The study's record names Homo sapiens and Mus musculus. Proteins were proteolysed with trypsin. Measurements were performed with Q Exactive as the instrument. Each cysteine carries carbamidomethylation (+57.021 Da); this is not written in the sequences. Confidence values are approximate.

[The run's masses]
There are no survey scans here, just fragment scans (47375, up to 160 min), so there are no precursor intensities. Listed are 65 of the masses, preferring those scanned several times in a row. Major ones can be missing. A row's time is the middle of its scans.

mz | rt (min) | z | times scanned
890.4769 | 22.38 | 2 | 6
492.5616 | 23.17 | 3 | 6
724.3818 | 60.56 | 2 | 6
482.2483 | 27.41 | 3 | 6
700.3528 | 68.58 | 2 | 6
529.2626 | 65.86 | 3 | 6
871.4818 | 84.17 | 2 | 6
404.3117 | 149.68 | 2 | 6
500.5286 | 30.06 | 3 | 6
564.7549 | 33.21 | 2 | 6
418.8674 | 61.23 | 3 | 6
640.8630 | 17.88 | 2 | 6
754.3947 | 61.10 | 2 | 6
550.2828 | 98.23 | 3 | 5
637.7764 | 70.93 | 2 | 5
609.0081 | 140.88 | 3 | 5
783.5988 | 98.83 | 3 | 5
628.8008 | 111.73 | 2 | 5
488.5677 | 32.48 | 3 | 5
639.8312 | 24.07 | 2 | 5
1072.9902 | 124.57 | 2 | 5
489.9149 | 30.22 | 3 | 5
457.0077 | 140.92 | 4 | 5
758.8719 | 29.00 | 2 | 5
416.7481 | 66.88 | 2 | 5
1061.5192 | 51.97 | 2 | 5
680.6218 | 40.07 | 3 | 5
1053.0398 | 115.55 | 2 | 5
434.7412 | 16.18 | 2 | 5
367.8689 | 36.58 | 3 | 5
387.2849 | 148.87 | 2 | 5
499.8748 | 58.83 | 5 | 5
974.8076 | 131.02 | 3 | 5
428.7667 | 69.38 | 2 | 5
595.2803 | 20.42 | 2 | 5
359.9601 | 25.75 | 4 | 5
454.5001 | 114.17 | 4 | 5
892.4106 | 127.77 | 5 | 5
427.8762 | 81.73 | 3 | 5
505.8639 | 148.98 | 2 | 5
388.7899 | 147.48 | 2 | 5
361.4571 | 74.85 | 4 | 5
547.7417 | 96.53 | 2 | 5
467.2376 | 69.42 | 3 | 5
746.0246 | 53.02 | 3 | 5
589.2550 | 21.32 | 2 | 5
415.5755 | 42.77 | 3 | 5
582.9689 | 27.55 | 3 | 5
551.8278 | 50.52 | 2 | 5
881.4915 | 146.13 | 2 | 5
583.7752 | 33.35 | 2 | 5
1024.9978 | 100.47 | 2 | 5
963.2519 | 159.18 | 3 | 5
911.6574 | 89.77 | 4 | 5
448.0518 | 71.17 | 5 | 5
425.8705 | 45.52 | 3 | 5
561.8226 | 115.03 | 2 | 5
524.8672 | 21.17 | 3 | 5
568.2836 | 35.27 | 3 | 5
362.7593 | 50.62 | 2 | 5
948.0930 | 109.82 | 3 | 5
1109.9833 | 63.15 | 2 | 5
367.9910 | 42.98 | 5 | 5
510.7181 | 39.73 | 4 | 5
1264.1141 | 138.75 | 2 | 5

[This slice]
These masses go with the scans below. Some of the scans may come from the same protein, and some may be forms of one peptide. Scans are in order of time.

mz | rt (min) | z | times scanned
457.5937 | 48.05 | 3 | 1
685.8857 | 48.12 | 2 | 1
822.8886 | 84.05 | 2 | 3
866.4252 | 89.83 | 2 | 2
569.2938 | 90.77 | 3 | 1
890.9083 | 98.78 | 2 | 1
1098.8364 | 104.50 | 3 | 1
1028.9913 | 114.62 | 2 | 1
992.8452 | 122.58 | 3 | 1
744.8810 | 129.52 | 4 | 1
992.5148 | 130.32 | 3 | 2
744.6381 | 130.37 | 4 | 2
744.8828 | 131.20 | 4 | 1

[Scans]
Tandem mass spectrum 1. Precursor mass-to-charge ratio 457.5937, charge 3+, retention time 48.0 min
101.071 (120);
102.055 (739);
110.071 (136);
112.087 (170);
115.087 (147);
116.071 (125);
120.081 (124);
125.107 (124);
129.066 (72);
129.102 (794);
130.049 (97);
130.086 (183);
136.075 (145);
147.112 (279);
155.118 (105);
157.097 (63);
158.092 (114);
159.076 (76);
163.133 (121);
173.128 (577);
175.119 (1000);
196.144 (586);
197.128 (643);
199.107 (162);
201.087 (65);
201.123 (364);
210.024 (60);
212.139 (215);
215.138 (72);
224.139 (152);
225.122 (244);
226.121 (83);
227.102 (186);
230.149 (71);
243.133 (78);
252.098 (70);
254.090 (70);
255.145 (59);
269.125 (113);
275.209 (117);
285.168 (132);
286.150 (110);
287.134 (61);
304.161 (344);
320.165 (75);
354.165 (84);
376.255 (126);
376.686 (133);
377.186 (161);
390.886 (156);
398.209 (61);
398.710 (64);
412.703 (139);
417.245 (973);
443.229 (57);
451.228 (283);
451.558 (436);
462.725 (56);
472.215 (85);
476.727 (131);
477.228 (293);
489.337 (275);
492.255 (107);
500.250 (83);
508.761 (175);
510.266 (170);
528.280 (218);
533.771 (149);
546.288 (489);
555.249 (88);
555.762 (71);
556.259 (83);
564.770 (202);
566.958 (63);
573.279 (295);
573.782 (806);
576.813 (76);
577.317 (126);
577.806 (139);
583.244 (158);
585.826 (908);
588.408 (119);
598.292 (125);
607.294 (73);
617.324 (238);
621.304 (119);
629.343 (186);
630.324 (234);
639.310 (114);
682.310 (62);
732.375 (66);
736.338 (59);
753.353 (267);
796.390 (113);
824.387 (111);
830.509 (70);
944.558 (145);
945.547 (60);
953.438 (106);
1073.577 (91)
Possible sequences:
1) LSPENNQVLTKK | almost certain, 99%
Source protein: Transcription initiation factor TFIID subunit 12 (TAF12, Q16514, Homo sapiens)
Fragment assignments: y1 147.11 | y2 275.21 | y3 376.26 | y4 489.34 | y5 588.41 | y7 830.51 | y8 944.56 | y10^2 585.83 | y10^3 390.89 | y11^2 629.34 | b2 201.12 | y1-18 129.10 | y1-17 130.09 | y10-17^2 577.32 | a2 173.13 | immonium Q 101.07 | immonium E 102.06

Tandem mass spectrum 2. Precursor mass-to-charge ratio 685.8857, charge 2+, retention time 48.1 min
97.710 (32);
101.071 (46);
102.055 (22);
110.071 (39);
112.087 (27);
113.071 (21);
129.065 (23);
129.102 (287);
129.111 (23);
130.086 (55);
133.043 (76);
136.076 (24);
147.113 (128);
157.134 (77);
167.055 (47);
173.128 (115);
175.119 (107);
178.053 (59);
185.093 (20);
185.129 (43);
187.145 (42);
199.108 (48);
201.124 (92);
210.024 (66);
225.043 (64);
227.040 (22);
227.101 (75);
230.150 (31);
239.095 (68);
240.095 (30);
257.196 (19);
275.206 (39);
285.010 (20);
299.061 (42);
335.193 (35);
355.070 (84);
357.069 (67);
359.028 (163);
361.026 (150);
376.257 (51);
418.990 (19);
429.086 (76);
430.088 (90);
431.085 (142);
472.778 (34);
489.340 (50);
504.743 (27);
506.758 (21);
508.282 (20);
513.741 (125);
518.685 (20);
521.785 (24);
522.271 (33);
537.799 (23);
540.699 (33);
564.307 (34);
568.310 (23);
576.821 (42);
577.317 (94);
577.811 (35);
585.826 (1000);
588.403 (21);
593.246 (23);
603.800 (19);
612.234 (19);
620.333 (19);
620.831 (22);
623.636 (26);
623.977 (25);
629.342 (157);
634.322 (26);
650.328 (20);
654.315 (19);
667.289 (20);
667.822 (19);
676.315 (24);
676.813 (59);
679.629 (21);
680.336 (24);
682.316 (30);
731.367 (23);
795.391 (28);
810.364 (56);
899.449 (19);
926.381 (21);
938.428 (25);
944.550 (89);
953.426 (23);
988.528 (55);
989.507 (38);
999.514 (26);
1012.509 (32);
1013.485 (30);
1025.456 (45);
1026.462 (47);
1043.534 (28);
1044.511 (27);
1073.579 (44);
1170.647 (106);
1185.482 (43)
Same neutral mass as scan 1, in a different charge state and at about the same time. Shared peaks include scan 1's y1, y2, y3, y4, y5, y8, y10^2 and y11^2.
Possible sequences:
1) LSPENNQVLTKK | almost certain, 99%
Source protein: Transcription initiation factor TFIID subunit 12 (TAF12, Q16514, Homo sapiens)
Fragment assignments: y1 147.11 | y2 275.21 | y3 376.26 | y4 489.34 | y5 588.40 | y8 944.55 | y8^2 472.78 | y9 1073.58 | y10 1170.65 | y10^2 585.83 | y11^2 629.34 | b2 201.12 | y1-18 129.10 | y1-17 130.09 | y2-18 257.20 | y10-18^2 576.82 | y10-17^2 577.32 | y11-18^2 620.33 | y11-17^2 620.83 | a2 173.13 | internal PENNQV 682.32 | immonium Q 101.07 | immonium E 102.06

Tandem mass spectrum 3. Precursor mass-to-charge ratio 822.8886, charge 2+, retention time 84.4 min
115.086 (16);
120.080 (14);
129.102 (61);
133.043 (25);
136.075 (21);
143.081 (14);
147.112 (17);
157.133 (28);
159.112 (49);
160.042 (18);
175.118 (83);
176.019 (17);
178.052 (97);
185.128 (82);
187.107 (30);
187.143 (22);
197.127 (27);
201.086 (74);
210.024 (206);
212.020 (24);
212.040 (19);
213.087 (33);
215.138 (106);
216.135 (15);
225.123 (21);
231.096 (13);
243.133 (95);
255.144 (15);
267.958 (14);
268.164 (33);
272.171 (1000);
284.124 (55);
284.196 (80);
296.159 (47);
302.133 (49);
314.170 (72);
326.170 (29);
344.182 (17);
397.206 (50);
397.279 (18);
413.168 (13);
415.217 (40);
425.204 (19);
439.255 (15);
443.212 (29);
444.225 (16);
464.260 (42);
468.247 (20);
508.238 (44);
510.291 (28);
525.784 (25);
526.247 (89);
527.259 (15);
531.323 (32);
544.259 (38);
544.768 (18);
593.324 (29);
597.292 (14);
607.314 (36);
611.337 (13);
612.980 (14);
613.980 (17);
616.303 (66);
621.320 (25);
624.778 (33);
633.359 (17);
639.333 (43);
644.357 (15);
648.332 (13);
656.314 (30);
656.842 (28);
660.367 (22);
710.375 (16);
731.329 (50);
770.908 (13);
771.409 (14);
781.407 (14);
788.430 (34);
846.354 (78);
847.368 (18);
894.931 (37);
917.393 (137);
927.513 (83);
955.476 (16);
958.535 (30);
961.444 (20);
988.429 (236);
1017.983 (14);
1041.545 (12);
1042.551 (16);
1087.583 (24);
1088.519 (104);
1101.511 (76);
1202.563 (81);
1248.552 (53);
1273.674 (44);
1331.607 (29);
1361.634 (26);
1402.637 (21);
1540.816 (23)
Possible sequences: no peptide assigned

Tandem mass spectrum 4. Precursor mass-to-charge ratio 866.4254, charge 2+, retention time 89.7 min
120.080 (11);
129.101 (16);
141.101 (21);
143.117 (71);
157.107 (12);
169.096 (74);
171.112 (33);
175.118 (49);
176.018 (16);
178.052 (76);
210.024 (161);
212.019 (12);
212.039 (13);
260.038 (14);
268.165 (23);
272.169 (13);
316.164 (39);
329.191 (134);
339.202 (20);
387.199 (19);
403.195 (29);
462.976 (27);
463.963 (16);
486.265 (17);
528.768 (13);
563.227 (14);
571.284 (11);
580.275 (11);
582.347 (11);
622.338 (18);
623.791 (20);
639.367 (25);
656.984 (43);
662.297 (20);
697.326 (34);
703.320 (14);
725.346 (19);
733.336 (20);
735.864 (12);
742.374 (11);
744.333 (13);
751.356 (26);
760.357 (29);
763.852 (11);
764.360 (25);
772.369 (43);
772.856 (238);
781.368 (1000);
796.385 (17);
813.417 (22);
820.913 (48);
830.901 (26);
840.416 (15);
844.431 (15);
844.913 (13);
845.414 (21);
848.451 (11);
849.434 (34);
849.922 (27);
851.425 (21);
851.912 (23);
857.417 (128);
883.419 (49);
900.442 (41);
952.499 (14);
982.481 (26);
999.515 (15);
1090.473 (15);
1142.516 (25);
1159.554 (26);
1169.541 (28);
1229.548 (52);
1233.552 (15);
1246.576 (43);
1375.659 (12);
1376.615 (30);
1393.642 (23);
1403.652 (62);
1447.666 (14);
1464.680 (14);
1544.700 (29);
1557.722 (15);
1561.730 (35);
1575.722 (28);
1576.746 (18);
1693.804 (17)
Possible sequences:
1) GIPACEQ[Deamidated]NVSRKDTR | less likely, 20%
2) GIPACEQN[Deamidated]VSRKDTR | less likely, 20%
3) something else | about even, 60%
Localization is not certain.
Source protein: A-kinase anchor protein 17A (AKAP17A, Q02040, Homo sapiens), if the peptide is right
Fragment assignments (first sequence): y1 175.12 | y11 1393.64 | y11^2 697.33 | y12 1464.68 | y13 1561.73 | y13^2 781.37 | b2 171.11 | b3 268.17 | b4 339.20 | b14 1557.72 | y1-18 157.11 | y11-17 1376.62 | y13-17 1544.70 | y13-18^2 772.37 | y13-17^2 772.86 | a2 143.12 | precursor-18^2 857.42 | internal PA-28 141.10 | internal PA 169.10

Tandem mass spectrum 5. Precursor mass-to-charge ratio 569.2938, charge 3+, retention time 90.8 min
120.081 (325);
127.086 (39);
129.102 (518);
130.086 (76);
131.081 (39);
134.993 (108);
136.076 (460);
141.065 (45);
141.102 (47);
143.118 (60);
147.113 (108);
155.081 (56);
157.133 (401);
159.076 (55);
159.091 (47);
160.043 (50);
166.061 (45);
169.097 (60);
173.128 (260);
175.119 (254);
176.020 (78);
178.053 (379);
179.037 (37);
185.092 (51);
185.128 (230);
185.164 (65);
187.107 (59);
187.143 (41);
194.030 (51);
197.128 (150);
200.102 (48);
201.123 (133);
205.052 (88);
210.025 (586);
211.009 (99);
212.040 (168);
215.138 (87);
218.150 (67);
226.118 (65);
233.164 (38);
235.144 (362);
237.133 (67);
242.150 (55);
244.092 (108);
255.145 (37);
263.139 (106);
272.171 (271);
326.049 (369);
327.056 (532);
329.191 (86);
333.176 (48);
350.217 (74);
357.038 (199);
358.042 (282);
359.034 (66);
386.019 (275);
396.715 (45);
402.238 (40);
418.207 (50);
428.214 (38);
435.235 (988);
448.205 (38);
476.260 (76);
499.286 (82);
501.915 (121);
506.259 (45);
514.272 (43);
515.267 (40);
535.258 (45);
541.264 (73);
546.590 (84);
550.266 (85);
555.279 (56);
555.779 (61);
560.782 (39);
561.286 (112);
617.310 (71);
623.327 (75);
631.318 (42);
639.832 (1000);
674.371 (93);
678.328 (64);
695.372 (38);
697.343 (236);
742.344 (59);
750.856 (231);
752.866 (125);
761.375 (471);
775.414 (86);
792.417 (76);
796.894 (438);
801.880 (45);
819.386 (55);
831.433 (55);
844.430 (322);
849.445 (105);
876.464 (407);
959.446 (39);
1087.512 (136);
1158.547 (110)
Possible sequences:
1) LAQDPYRLAQDPYR | almost certain, 98%
Source protein: Protein SON (SON, P18583, Homo sapiens)
Fragment assignments: y1 175.12 | y3 435.24 | y4 550.27 | y10^2 639.83 | y11^2 697.34 | y12^2 761.38 | y13^2 796.89 | b2 185.13 | b4 428.21 | b7 844.43 | y3-17 418.21 | y10-17^2 631.32 | y12-17^2 752.87 | a2 157.13 | immonium Y 136.08

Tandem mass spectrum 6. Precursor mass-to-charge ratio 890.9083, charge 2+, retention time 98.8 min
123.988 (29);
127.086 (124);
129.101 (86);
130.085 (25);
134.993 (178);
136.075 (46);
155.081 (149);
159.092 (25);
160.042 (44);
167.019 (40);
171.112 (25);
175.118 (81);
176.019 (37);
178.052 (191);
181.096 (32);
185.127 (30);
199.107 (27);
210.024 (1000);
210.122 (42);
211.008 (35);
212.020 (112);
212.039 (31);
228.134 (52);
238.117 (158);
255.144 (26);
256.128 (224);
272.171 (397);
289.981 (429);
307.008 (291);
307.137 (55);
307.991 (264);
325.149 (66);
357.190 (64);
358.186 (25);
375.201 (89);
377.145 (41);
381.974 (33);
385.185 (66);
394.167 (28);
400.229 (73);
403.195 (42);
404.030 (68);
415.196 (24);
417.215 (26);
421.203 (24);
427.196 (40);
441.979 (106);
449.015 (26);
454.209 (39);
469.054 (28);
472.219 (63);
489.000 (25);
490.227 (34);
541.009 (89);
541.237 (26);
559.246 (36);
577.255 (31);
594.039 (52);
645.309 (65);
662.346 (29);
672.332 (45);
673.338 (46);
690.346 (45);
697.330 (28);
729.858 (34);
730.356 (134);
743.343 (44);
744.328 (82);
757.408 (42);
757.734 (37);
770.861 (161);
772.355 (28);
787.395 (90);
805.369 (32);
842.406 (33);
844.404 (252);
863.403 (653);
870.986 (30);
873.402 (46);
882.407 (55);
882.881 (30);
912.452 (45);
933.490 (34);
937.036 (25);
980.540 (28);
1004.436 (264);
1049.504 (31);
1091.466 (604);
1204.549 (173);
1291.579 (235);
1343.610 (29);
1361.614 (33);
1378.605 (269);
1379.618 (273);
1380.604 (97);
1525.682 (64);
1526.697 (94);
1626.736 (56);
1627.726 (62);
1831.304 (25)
Possible sequences:
1) GPTFSSLSCGGGCLQPR | almost certain, 99%
Fragment assignments: y1 175.12 | y2 272.17 | y3 400.23 | y5 673.34 | y6 730.36 | y8 844.40 | y9 1004.44 | y10 1091.47 | y11 1204.55 | y12 1291.58 | y13 1378.61 | y14 1525.68 | y15 1626.74 | b2 155.08 | b3 256.13 | b4 403.20 | b5 490.23 | b6 577.26 | b7 690.35 | y2-17 255.14 | b3-18 238.12 | b4-18 385.19 | b5-18 472.22 | b6-18 559.25 | b7-18 672.33 | a2 127.09 | a3 228.13 | a4 375.20 | a7 662.35 | y13 M+1 1379.62 | y14 M+1 1526.70 | y15 M+1 1627.73

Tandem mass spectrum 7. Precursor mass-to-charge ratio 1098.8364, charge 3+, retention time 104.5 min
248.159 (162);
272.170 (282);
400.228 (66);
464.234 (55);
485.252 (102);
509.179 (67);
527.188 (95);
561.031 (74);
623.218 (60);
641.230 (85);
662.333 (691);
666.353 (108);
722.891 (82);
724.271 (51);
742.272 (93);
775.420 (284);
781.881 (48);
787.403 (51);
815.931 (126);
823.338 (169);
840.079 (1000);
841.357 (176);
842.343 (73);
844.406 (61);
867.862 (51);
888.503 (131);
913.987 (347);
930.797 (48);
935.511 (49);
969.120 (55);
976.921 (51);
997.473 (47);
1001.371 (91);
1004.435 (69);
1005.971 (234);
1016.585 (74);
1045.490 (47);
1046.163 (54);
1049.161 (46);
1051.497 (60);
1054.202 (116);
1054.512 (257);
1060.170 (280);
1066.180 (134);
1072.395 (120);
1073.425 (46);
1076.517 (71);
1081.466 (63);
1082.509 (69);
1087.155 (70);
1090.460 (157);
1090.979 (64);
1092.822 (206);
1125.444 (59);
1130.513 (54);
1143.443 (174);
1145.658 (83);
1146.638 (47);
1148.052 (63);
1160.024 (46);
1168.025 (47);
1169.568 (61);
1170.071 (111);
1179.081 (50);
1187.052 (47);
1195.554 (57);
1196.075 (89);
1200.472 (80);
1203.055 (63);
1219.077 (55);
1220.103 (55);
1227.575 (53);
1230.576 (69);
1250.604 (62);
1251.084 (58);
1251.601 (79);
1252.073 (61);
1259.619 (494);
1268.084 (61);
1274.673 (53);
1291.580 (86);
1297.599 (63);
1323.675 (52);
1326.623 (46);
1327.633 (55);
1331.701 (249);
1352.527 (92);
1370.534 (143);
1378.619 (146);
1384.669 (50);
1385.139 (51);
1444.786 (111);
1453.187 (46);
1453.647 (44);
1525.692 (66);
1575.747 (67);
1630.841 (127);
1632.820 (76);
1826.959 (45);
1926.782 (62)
Possible sequences:
1) EMEHNTVCAAGTS[Phospho]PVGEIGEEKILPTSETK | highly likely, 95%
Source protein: Protein SON (SON, P18583, Homo sapiens)
Fragment assignments: y2 248.16 | y4 464.23 | y6 662.33 | y7 775.42 | y8 888.50 | y9 1016.59 | y10 1145.66 | y11 1274.67 | y12 1331.70 | y12^2 666.35 | y13 1444.79 | y13^2 722.89 | y15 1630.84 | y15^2 815.93 | y17 1826.96 | y17^2 913.99 | y18^2 997.47 | y20^2 1076.52 | y23^2 1227.58 | y25^2 1327.63 | y26^2 1384.67 | y27^2 1453.19 | y27^3 969.12 | b4 527.19 | b5 641.23 | b6 742.27 | b7 841.36 | b8 1001.37 | b10 1143.44 | b11 1200.47 | y23-17^2 1219.08 | b4-18 509.18 | b5-18 623.22 | b6-18 724.27 | b7-18 823.34 | b10-18 1125.44 | b13-98 1370.53 | b21-98^2 1090.98 | b24-98^2 1268.08 | b29-98^2 1525.69 | precursor-98^3 1066.18 | precursor-18^3 1092.82

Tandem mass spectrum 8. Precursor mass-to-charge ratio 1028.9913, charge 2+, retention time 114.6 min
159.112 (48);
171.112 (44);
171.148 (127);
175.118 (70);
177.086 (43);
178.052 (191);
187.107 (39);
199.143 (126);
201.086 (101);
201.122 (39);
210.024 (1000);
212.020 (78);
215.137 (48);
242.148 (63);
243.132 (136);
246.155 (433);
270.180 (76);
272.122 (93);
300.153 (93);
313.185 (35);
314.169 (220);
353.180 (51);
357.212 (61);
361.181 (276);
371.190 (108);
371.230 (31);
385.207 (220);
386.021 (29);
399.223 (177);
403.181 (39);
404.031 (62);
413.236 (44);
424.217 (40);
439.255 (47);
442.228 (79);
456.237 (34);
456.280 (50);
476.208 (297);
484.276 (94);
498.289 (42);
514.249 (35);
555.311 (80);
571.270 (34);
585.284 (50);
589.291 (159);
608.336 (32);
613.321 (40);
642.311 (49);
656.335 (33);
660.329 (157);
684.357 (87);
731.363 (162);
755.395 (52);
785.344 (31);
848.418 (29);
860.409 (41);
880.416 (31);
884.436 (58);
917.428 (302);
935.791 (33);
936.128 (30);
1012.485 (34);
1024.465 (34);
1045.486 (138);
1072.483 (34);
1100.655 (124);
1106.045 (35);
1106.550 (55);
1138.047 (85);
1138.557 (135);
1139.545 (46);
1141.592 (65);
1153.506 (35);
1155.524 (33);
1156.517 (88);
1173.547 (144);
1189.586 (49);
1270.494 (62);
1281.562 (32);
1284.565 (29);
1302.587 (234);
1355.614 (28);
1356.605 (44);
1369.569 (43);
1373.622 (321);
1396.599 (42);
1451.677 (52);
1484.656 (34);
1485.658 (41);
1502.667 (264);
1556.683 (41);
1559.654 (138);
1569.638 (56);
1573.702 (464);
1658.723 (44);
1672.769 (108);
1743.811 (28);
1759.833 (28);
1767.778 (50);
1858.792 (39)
Possible sequences:
1) LEAAVAEAEQQGEAALN[Deamidated]DAR | almost certain, 99%
Fragment assignments: y1 175.12 | y2 246.16 | y3 361.18 | y4 476.21 | y5 589.29 | y6 660.33 | y7 731.36 | y8 860.41 | y9 917.43 | y10 1045.49 | y11 1173.55 | y12 1302.59 | y13 1373.62 | y14 1502.67 | y15 1573.70 | y16 1672.77 | y17 1743.81 | b2 243.13 | b3 314.17 | b4 385.21 | b5 484.28 | b6 555.31 | b7 684.36 | b8 755.40 | b9 884.44 | b10 1012.49 | y11-18 1155.52 | y11-17 1156.52 | y12-18 1284.57 | y13-18 1355.61 | y13-17 1356.61 | y14-18 1484.66 | y15-17 1556.68 | a2 215.14 | a4 357.21 | a5 456.28 | internal AV 171.11 | internal EA 201.09 | internal AAV 242.15 | internal EAA 272.12 | internal VAE 300.15 | internal AAVA 313.19 | internal EAAV 371.19 | y14-18 M+1 1485.66

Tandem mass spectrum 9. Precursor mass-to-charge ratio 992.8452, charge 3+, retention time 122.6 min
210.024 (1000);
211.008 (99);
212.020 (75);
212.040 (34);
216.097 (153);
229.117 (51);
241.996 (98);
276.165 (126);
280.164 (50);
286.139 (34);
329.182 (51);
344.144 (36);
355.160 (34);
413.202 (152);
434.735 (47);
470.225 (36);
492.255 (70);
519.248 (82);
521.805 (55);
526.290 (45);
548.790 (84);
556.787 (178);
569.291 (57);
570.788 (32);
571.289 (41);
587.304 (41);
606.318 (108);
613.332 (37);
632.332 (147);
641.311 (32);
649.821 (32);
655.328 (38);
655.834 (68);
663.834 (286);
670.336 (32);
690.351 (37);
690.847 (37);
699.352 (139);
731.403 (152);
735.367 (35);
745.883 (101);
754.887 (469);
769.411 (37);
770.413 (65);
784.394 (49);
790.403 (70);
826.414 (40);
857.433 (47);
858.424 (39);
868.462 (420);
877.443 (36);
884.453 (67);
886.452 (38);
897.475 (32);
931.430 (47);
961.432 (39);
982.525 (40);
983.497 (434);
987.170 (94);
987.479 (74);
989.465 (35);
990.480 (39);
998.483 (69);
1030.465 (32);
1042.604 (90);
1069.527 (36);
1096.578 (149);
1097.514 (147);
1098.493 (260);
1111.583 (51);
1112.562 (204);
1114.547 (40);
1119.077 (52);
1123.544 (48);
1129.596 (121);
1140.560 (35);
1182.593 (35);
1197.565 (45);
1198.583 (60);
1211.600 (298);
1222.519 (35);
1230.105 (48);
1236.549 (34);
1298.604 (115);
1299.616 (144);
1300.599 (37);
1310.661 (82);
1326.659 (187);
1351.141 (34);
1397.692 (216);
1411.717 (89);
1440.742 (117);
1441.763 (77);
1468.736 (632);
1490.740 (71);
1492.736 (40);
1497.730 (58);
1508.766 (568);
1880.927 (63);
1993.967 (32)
Possible sequences:
1) SQLGDRLNVEVDAAPTVDLN[Deamidated]HVLNETR | highly likely, 90%
Fragment assignments: y2 276.17 | y4 519.25 | y5 632.33 | y6 731.40 | y7 868.46 | y7^2 434.74 | y8 983.50 | y8^2 492.26 | y9 1096.58 | y9^2 548.79 | y10 1211.60 | y11 1310.66 | y11^2 655.83 | y12 1411.72 | y13 1508.77 | y13^2 754.89 | y14^2 790.40 | y18 1993.97 | b2 216.10 | b3 329.18 | b7 770.41 | b8 884.45 | b10 1112.56 | b10^2 556.79 | b11^2 606.32 | b12 1326.66 | b12^2 663.83 | b13 1397.69 | b13^2 699.35 | b14 1468.74 | b18 1880.93 | b21^2 1123.54 | y13-18 1490.74 | y13-18^2 745.88 | b12-17^2 655.33 | b13-18^2 690.35 | b13-17^2 690.85 | b21-18^2 1114.55 | a14 1440.74 | precursor-17^3 987.17 | internal VE 229.12 | internal LGD 286.14 | internal EVD 344.14 | internal DAAP 355.16 | internal PTVD 413.20 | internal PTVDL 526.29 | internal PTVDLN[Deamidated] 641.31

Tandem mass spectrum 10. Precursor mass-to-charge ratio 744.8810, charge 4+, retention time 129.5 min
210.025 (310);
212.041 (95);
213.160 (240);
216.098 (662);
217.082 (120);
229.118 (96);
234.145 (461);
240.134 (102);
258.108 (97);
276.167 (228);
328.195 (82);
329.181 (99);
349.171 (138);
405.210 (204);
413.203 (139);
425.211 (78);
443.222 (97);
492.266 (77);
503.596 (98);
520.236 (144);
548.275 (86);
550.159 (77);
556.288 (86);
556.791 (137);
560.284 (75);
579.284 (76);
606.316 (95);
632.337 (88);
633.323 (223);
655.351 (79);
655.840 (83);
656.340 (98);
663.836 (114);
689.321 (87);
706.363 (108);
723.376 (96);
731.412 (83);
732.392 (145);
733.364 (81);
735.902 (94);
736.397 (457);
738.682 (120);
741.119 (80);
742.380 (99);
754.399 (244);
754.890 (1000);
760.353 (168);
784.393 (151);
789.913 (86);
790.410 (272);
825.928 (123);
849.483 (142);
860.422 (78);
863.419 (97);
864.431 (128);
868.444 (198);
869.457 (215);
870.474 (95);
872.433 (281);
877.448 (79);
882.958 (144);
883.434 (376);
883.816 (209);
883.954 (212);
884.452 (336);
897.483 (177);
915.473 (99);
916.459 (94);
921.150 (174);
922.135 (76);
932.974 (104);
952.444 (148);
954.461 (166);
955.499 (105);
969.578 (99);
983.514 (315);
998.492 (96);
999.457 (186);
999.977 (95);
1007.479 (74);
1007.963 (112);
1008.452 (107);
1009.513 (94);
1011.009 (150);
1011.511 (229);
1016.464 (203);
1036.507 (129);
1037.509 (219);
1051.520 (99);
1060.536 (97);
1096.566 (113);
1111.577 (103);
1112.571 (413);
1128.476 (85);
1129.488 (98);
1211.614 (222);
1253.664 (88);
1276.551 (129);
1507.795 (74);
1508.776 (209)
Same neutral mass as scan 9, at another charge, but 7 min later. A modification may sit on another residue here, which would move the fragments between the two sites. The peaks in common include that scan's b11^2, b12^2, y2, y9, y11^2, y13, y13^2 and y14^2.
Possible sequences:
1) SQLGDRLNVEVDAAPTVDLNHVLN[Deamidated]ETR | almost certain, 99%
Fragment assignments: y2 276.17 | y3 405.21 | y4 520.24 | y5 633.32 | y6 732.39 | y7 869.46 | y9 1096.57 | y11^2 655.84 | y12^2 706.36 | y13 1508.78 | y13^2 754.89 | y13^3 503.60 | y14^2 790.41 | y15^2 825.93 | y16^2 883.43 | y17^2 932.97 | y23^3 864.43 | y25^3 921.15 | b2 216.10 | b3 329.18 | b8 884.45 | b9 983.51 | b9^2 492.27 | b10 1112.57 | b10^2 556.79 | b11 1211.61 | b11^2 606.32 | b12^2 663.84 | b10-17^2 548.28 | internal VL 213.16 | internal VE 229.12 | internal AAP 240.13 | internal DAA 258.11 | internal PTVD 413.20 | y11^2 M+1 656.34

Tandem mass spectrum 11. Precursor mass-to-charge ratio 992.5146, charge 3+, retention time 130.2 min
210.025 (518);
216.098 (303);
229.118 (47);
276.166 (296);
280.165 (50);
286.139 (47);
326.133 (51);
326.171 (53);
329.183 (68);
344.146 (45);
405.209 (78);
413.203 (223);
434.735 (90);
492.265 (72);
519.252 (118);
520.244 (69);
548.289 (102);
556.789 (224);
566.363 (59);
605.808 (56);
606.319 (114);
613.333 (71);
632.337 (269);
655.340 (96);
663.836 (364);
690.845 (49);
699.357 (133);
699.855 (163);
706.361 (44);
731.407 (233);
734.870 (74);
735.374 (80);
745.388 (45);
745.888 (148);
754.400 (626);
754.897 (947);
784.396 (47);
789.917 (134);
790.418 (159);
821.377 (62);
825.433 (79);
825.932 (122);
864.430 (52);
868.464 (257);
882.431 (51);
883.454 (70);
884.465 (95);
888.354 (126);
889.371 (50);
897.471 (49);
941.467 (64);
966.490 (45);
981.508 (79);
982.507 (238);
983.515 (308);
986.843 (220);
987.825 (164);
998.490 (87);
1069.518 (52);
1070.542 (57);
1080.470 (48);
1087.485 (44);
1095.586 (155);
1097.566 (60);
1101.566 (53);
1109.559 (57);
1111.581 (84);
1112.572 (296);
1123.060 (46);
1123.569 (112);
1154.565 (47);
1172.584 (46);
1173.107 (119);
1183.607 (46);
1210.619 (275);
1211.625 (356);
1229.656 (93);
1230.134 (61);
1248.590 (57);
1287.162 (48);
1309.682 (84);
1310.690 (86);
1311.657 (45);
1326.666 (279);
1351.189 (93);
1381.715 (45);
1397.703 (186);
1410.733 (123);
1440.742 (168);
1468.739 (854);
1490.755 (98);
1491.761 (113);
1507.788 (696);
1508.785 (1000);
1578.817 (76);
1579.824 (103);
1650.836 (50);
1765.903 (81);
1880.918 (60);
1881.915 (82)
Against scan 10, this peptide measures about 0.97 Da lighter. The peaks in common include scan 10's b9^2, b10, b10^2, b11, b11^2, b12^2, y2 and y3. Moved by the same mass: that scan's y4 to 519.25, y5 to 632.34, y6 to 731.41, y7 to 868.46, y9 to 1095.59.
Possible sequences:
1) SQLGDRLNVEVDAAPTVDLNHVLNETR | almost certain, 99%
Fragment assignments: y2 276.17 | y3 405.21 | y4 519.25 | y5 632.34 | y6 731.41 | y7 868.46 | y7^2 434.74 | y8 982.51 | y9 1095.59 | y9^2 548.29 | y10 1210.62 | y10^2 605.81 | y11 1309.68 | y11^2 655.34 | y12 1410.73 | y13 1507.79 | y13^2 754.40 | y14 1578.82 | y14^2 789.92 | y15^2 825.43 | b2 216.10 | b3 329.18 | b8 884.47 | b9 983.52 | b9^2 492.27 | b10 1112.57 | b10^2 556.79 | b11 1211.63 | b11^2 606.32 | b12 1326.67 | b12^2 663.84 | b13 1397.70 | b13^2 699.36 | b14 1468.74 | b14^2 734.87 | b17 1765.90 | b17^2 883.45 | b18 1880.92 | b21^2 1123.06 | b22^2 1172.58 | y13-17 1490.76 | y13-18^2 745.39 | y13-17^2 745.89 | y22-17^2 1229.66 | y23-17^2 1287.16 | b9-17 966.49 | b13-17^2 690.85 | a14 1440.74 | precursor-17^3 986.84 | internal VE 229.12 | internal LGD 286.14 | internal EVD-18 326.13 | internal EVD 344.15 | internal PTVD 413.20 | b13^2 M+1 699.86 | b14^2 M+1 735.37 | y13^2 M+1 754.90 | y14^2 M+1 790.42 | y15^2 M+1 825.93 | b21^2 M+1 1123.57 | y11 M+1 1310.69 | y13-17 M+1 1491.76 | y13 M+1 1508.79 | y14 M+1 1579.82 | b18 M+1 1881.92

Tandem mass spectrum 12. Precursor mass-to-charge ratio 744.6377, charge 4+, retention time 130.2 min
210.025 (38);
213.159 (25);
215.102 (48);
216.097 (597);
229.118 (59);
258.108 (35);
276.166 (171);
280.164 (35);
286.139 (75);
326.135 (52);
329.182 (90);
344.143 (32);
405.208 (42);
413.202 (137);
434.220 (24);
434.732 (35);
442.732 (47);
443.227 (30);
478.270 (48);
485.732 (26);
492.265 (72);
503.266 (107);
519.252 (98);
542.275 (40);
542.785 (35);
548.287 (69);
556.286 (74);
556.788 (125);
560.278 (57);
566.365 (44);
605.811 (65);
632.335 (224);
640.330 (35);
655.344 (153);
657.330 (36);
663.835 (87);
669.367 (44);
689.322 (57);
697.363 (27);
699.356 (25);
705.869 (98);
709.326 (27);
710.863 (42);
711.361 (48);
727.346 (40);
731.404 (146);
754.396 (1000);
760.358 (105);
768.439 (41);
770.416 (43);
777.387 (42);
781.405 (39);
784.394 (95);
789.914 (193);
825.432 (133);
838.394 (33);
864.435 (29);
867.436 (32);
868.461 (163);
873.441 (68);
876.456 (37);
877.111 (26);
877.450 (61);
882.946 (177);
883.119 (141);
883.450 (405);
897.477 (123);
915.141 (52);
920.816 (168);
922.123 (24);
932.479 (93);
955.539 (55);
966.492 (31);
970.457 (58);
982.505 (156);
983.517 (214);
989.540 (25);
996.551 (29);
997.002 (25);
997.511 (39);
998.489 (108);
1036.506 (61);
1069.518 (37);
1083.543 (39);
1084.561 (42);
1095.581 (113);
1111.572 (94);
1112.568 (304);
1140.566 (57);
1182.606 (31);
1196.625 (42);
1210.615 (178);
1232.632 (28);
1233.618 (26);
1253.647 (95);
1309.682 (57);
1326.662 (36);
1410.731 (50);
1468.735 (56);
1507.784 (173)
Same neutral mass as scan 11, in a different charge state and at about the same time. The peaks in common include scan 11's y10^2, y11, y11^2, y12, y13, y13^2, y14^2 and y15^2.
Possible sequences:
1) SQLGDRLNVEVDAAPTVDLNHVLNETR | almost certain, 99%
Fragment assignments: y2 276.17 | y3 405.21 | y4 519.25 | y5 632.34 | y6 731.40 | y7 868.46 | y7^2 434.73 | y8 982.51 | y9 1095.58 | y10 1210.62 | y10^2 605.81 | y11 1309.68 | y11^2 655.34 | y12 1410.73 | y12^2 705.87 | y13 1507.78 | y13^2 754.40 | y13^3 503.27 | y14^2 789.91 | y15^2 825.43 | y16^2 882.95 | y17^2 932.48 | y18^2 997.00 | y24^3 883.12 | y25^3 920.82 | b2 216.10 | b3 329.18 | b6 657.33 | b7 770.42 | b8^2 442.73 | b9 983.52 | b9^2 492.27 | b10 1112.57 | b10^2 556.79 | b12 1326.66 | b12^2 663.84 | b13^2 699.36 | b14 1468.74 | b17^2 883.45 | b19^2 997.51 | y14-17^2 781.41 | b8-17 867.44 | b8-17^2 434.22 | b9-17 966.49 | internal VL 213.16 | internal VD 215.10 | internal VE 229.12 | internal DAA 258.11 | internal LGD 286.14 | internal EVD-18 326.14 | internal EVD 344.14 | internal PTVD 413.20 | internal PTVDLN 640.33

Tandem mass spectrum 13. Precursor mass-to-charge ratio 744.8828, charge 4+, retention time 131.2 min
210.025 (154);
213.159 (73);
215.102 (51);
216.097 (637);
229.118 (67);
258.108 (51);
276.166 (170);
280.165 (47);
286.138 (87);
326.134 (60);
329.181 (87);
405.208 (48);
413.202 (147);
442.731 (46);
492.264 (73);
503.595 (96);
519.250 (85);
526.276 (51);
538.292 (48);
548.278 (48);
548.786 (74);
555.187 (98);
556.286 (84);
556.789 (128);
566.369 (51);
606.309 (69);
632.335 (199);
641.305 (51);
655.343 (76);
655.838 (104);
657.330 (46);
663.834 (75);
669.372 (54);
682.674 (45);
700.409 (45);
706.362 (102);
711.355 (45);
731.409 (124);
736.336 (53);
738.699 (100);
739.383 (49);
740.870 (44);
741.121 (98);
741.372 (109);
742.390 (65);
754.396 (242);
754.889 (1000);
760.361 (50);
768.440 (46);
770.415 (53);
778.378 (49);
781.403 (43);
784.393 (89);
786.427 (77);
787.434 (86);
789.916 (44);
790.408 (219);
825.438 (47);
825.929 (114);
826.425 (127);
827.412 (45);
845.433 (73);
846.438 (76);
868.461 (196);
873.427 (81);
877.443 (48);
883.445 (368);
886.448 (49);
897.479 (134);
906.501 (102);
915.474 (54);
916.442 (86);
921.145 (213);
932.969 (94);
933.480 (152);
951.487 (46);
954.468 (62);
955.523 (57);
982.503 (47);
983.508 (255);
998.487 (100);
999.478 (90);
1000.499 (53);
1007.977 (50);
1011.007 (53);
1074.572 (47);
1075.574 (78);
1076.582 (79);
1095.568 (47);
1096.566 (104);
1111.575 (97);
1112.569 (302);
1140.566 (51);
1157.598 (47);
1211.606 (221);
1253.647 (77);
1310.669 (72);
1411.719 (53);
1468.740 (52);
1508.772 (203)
Same precursor as scan 10, but 2 min later. A modification may sit on another residue here, which would move the fragments between the two sites. Shared peaks include that scan's y12^2, y13, y13^2, y13^3, y14^2, y15^2, y17^2 and y25^3.
Possible sequences:
1) SQLGDRLNVEVDAAPTVDLN[Deamidated]HVLNETR | more likely than not, 80%
2) something else | less likely, 20%
Fragment assignments: y2 276.17 | y3 405.21 | y4 519.25 | y5 632.34 | y6 731.41 | y7 868.46 | y9 1096.57 | y9^2 548.79 | y10 1211.61 | y10^2 606.31 | y11 1310.67 | y11^2 655.84 | y12 1411.72 | y12^2 706.36 | y13 1508.77 | y13^2 754.89 | y13^3 503.60 | y14^2 790.41 | y15^2 825.93 | y17^2 932.97 | y25^3 921.15 | b2 216.10 | b3 329.18 | b6 657.33 | b7 770.42 | b8^2 442.73 | b9^2 492.26 | b10 1112.57 | b10^2 556.79 | b12^2 663.83 | b14 1468.74 | y14-18^2 781.40 | b10-17^2 548.28 | internal VL 213.16 | internal VD 215.10 | internal VE 229.12 | internal DAA 258.11 | internal LGD 286.14 | internal PTVD 413.20 | y15^2 M+1 826.43

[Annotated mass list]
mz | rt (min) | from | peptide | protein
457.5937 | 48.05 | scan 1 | LSPENNQVLTKK | TAF12
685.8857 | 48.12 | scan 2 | LSPENNQVLTKK | TAF12
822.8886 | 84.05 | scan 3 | unlabelled | -
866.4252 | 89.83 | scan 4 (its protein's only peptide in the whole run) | GIPACEQ[Deamidated]NVSRKDTR (only a guess) | AKAP17A, if the peptide is right (rests on one peptide)
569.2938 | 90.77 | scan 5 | LAQDPYRLAQDPYR | SON
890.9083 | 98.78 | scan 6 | GPTFSSLSCGGGCLQPR | -
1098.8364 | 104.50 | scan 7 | EMEHNTVCAAGTS[Phospho]PVGEIGEEKILPTSETK | SON
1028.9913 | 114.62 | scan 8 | LEAAVAEAEQQGEAALN[Deamidated]DAR | -
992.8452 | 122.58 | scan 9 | SQLGDRLNVEVDAAPTVDLN[Deamidated]HVLNETR | -
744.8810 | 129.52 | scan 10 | SQLGDRLNVEVDAAPTVDLNHVLN[Deamidated]ETR | -
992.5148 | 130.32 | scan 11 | SQLGDRLNVEVDAAPTVDLNHVLNETR | -
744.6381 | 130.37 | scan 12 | SQLGDRLNVEVDAAPTVDLNHVLNETR | -
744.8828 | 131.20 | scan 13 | SQLGDRLNVEVDAAPTVDLN[Deamidated]HVLNETR (uncertain) | -

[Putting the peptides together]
- Scans 5 and 7: 2 peptides of Protein SON (SON, P18583, Homo sapiens). These scans cover residues 916-929 and 1544-1573 of its 2426 residues.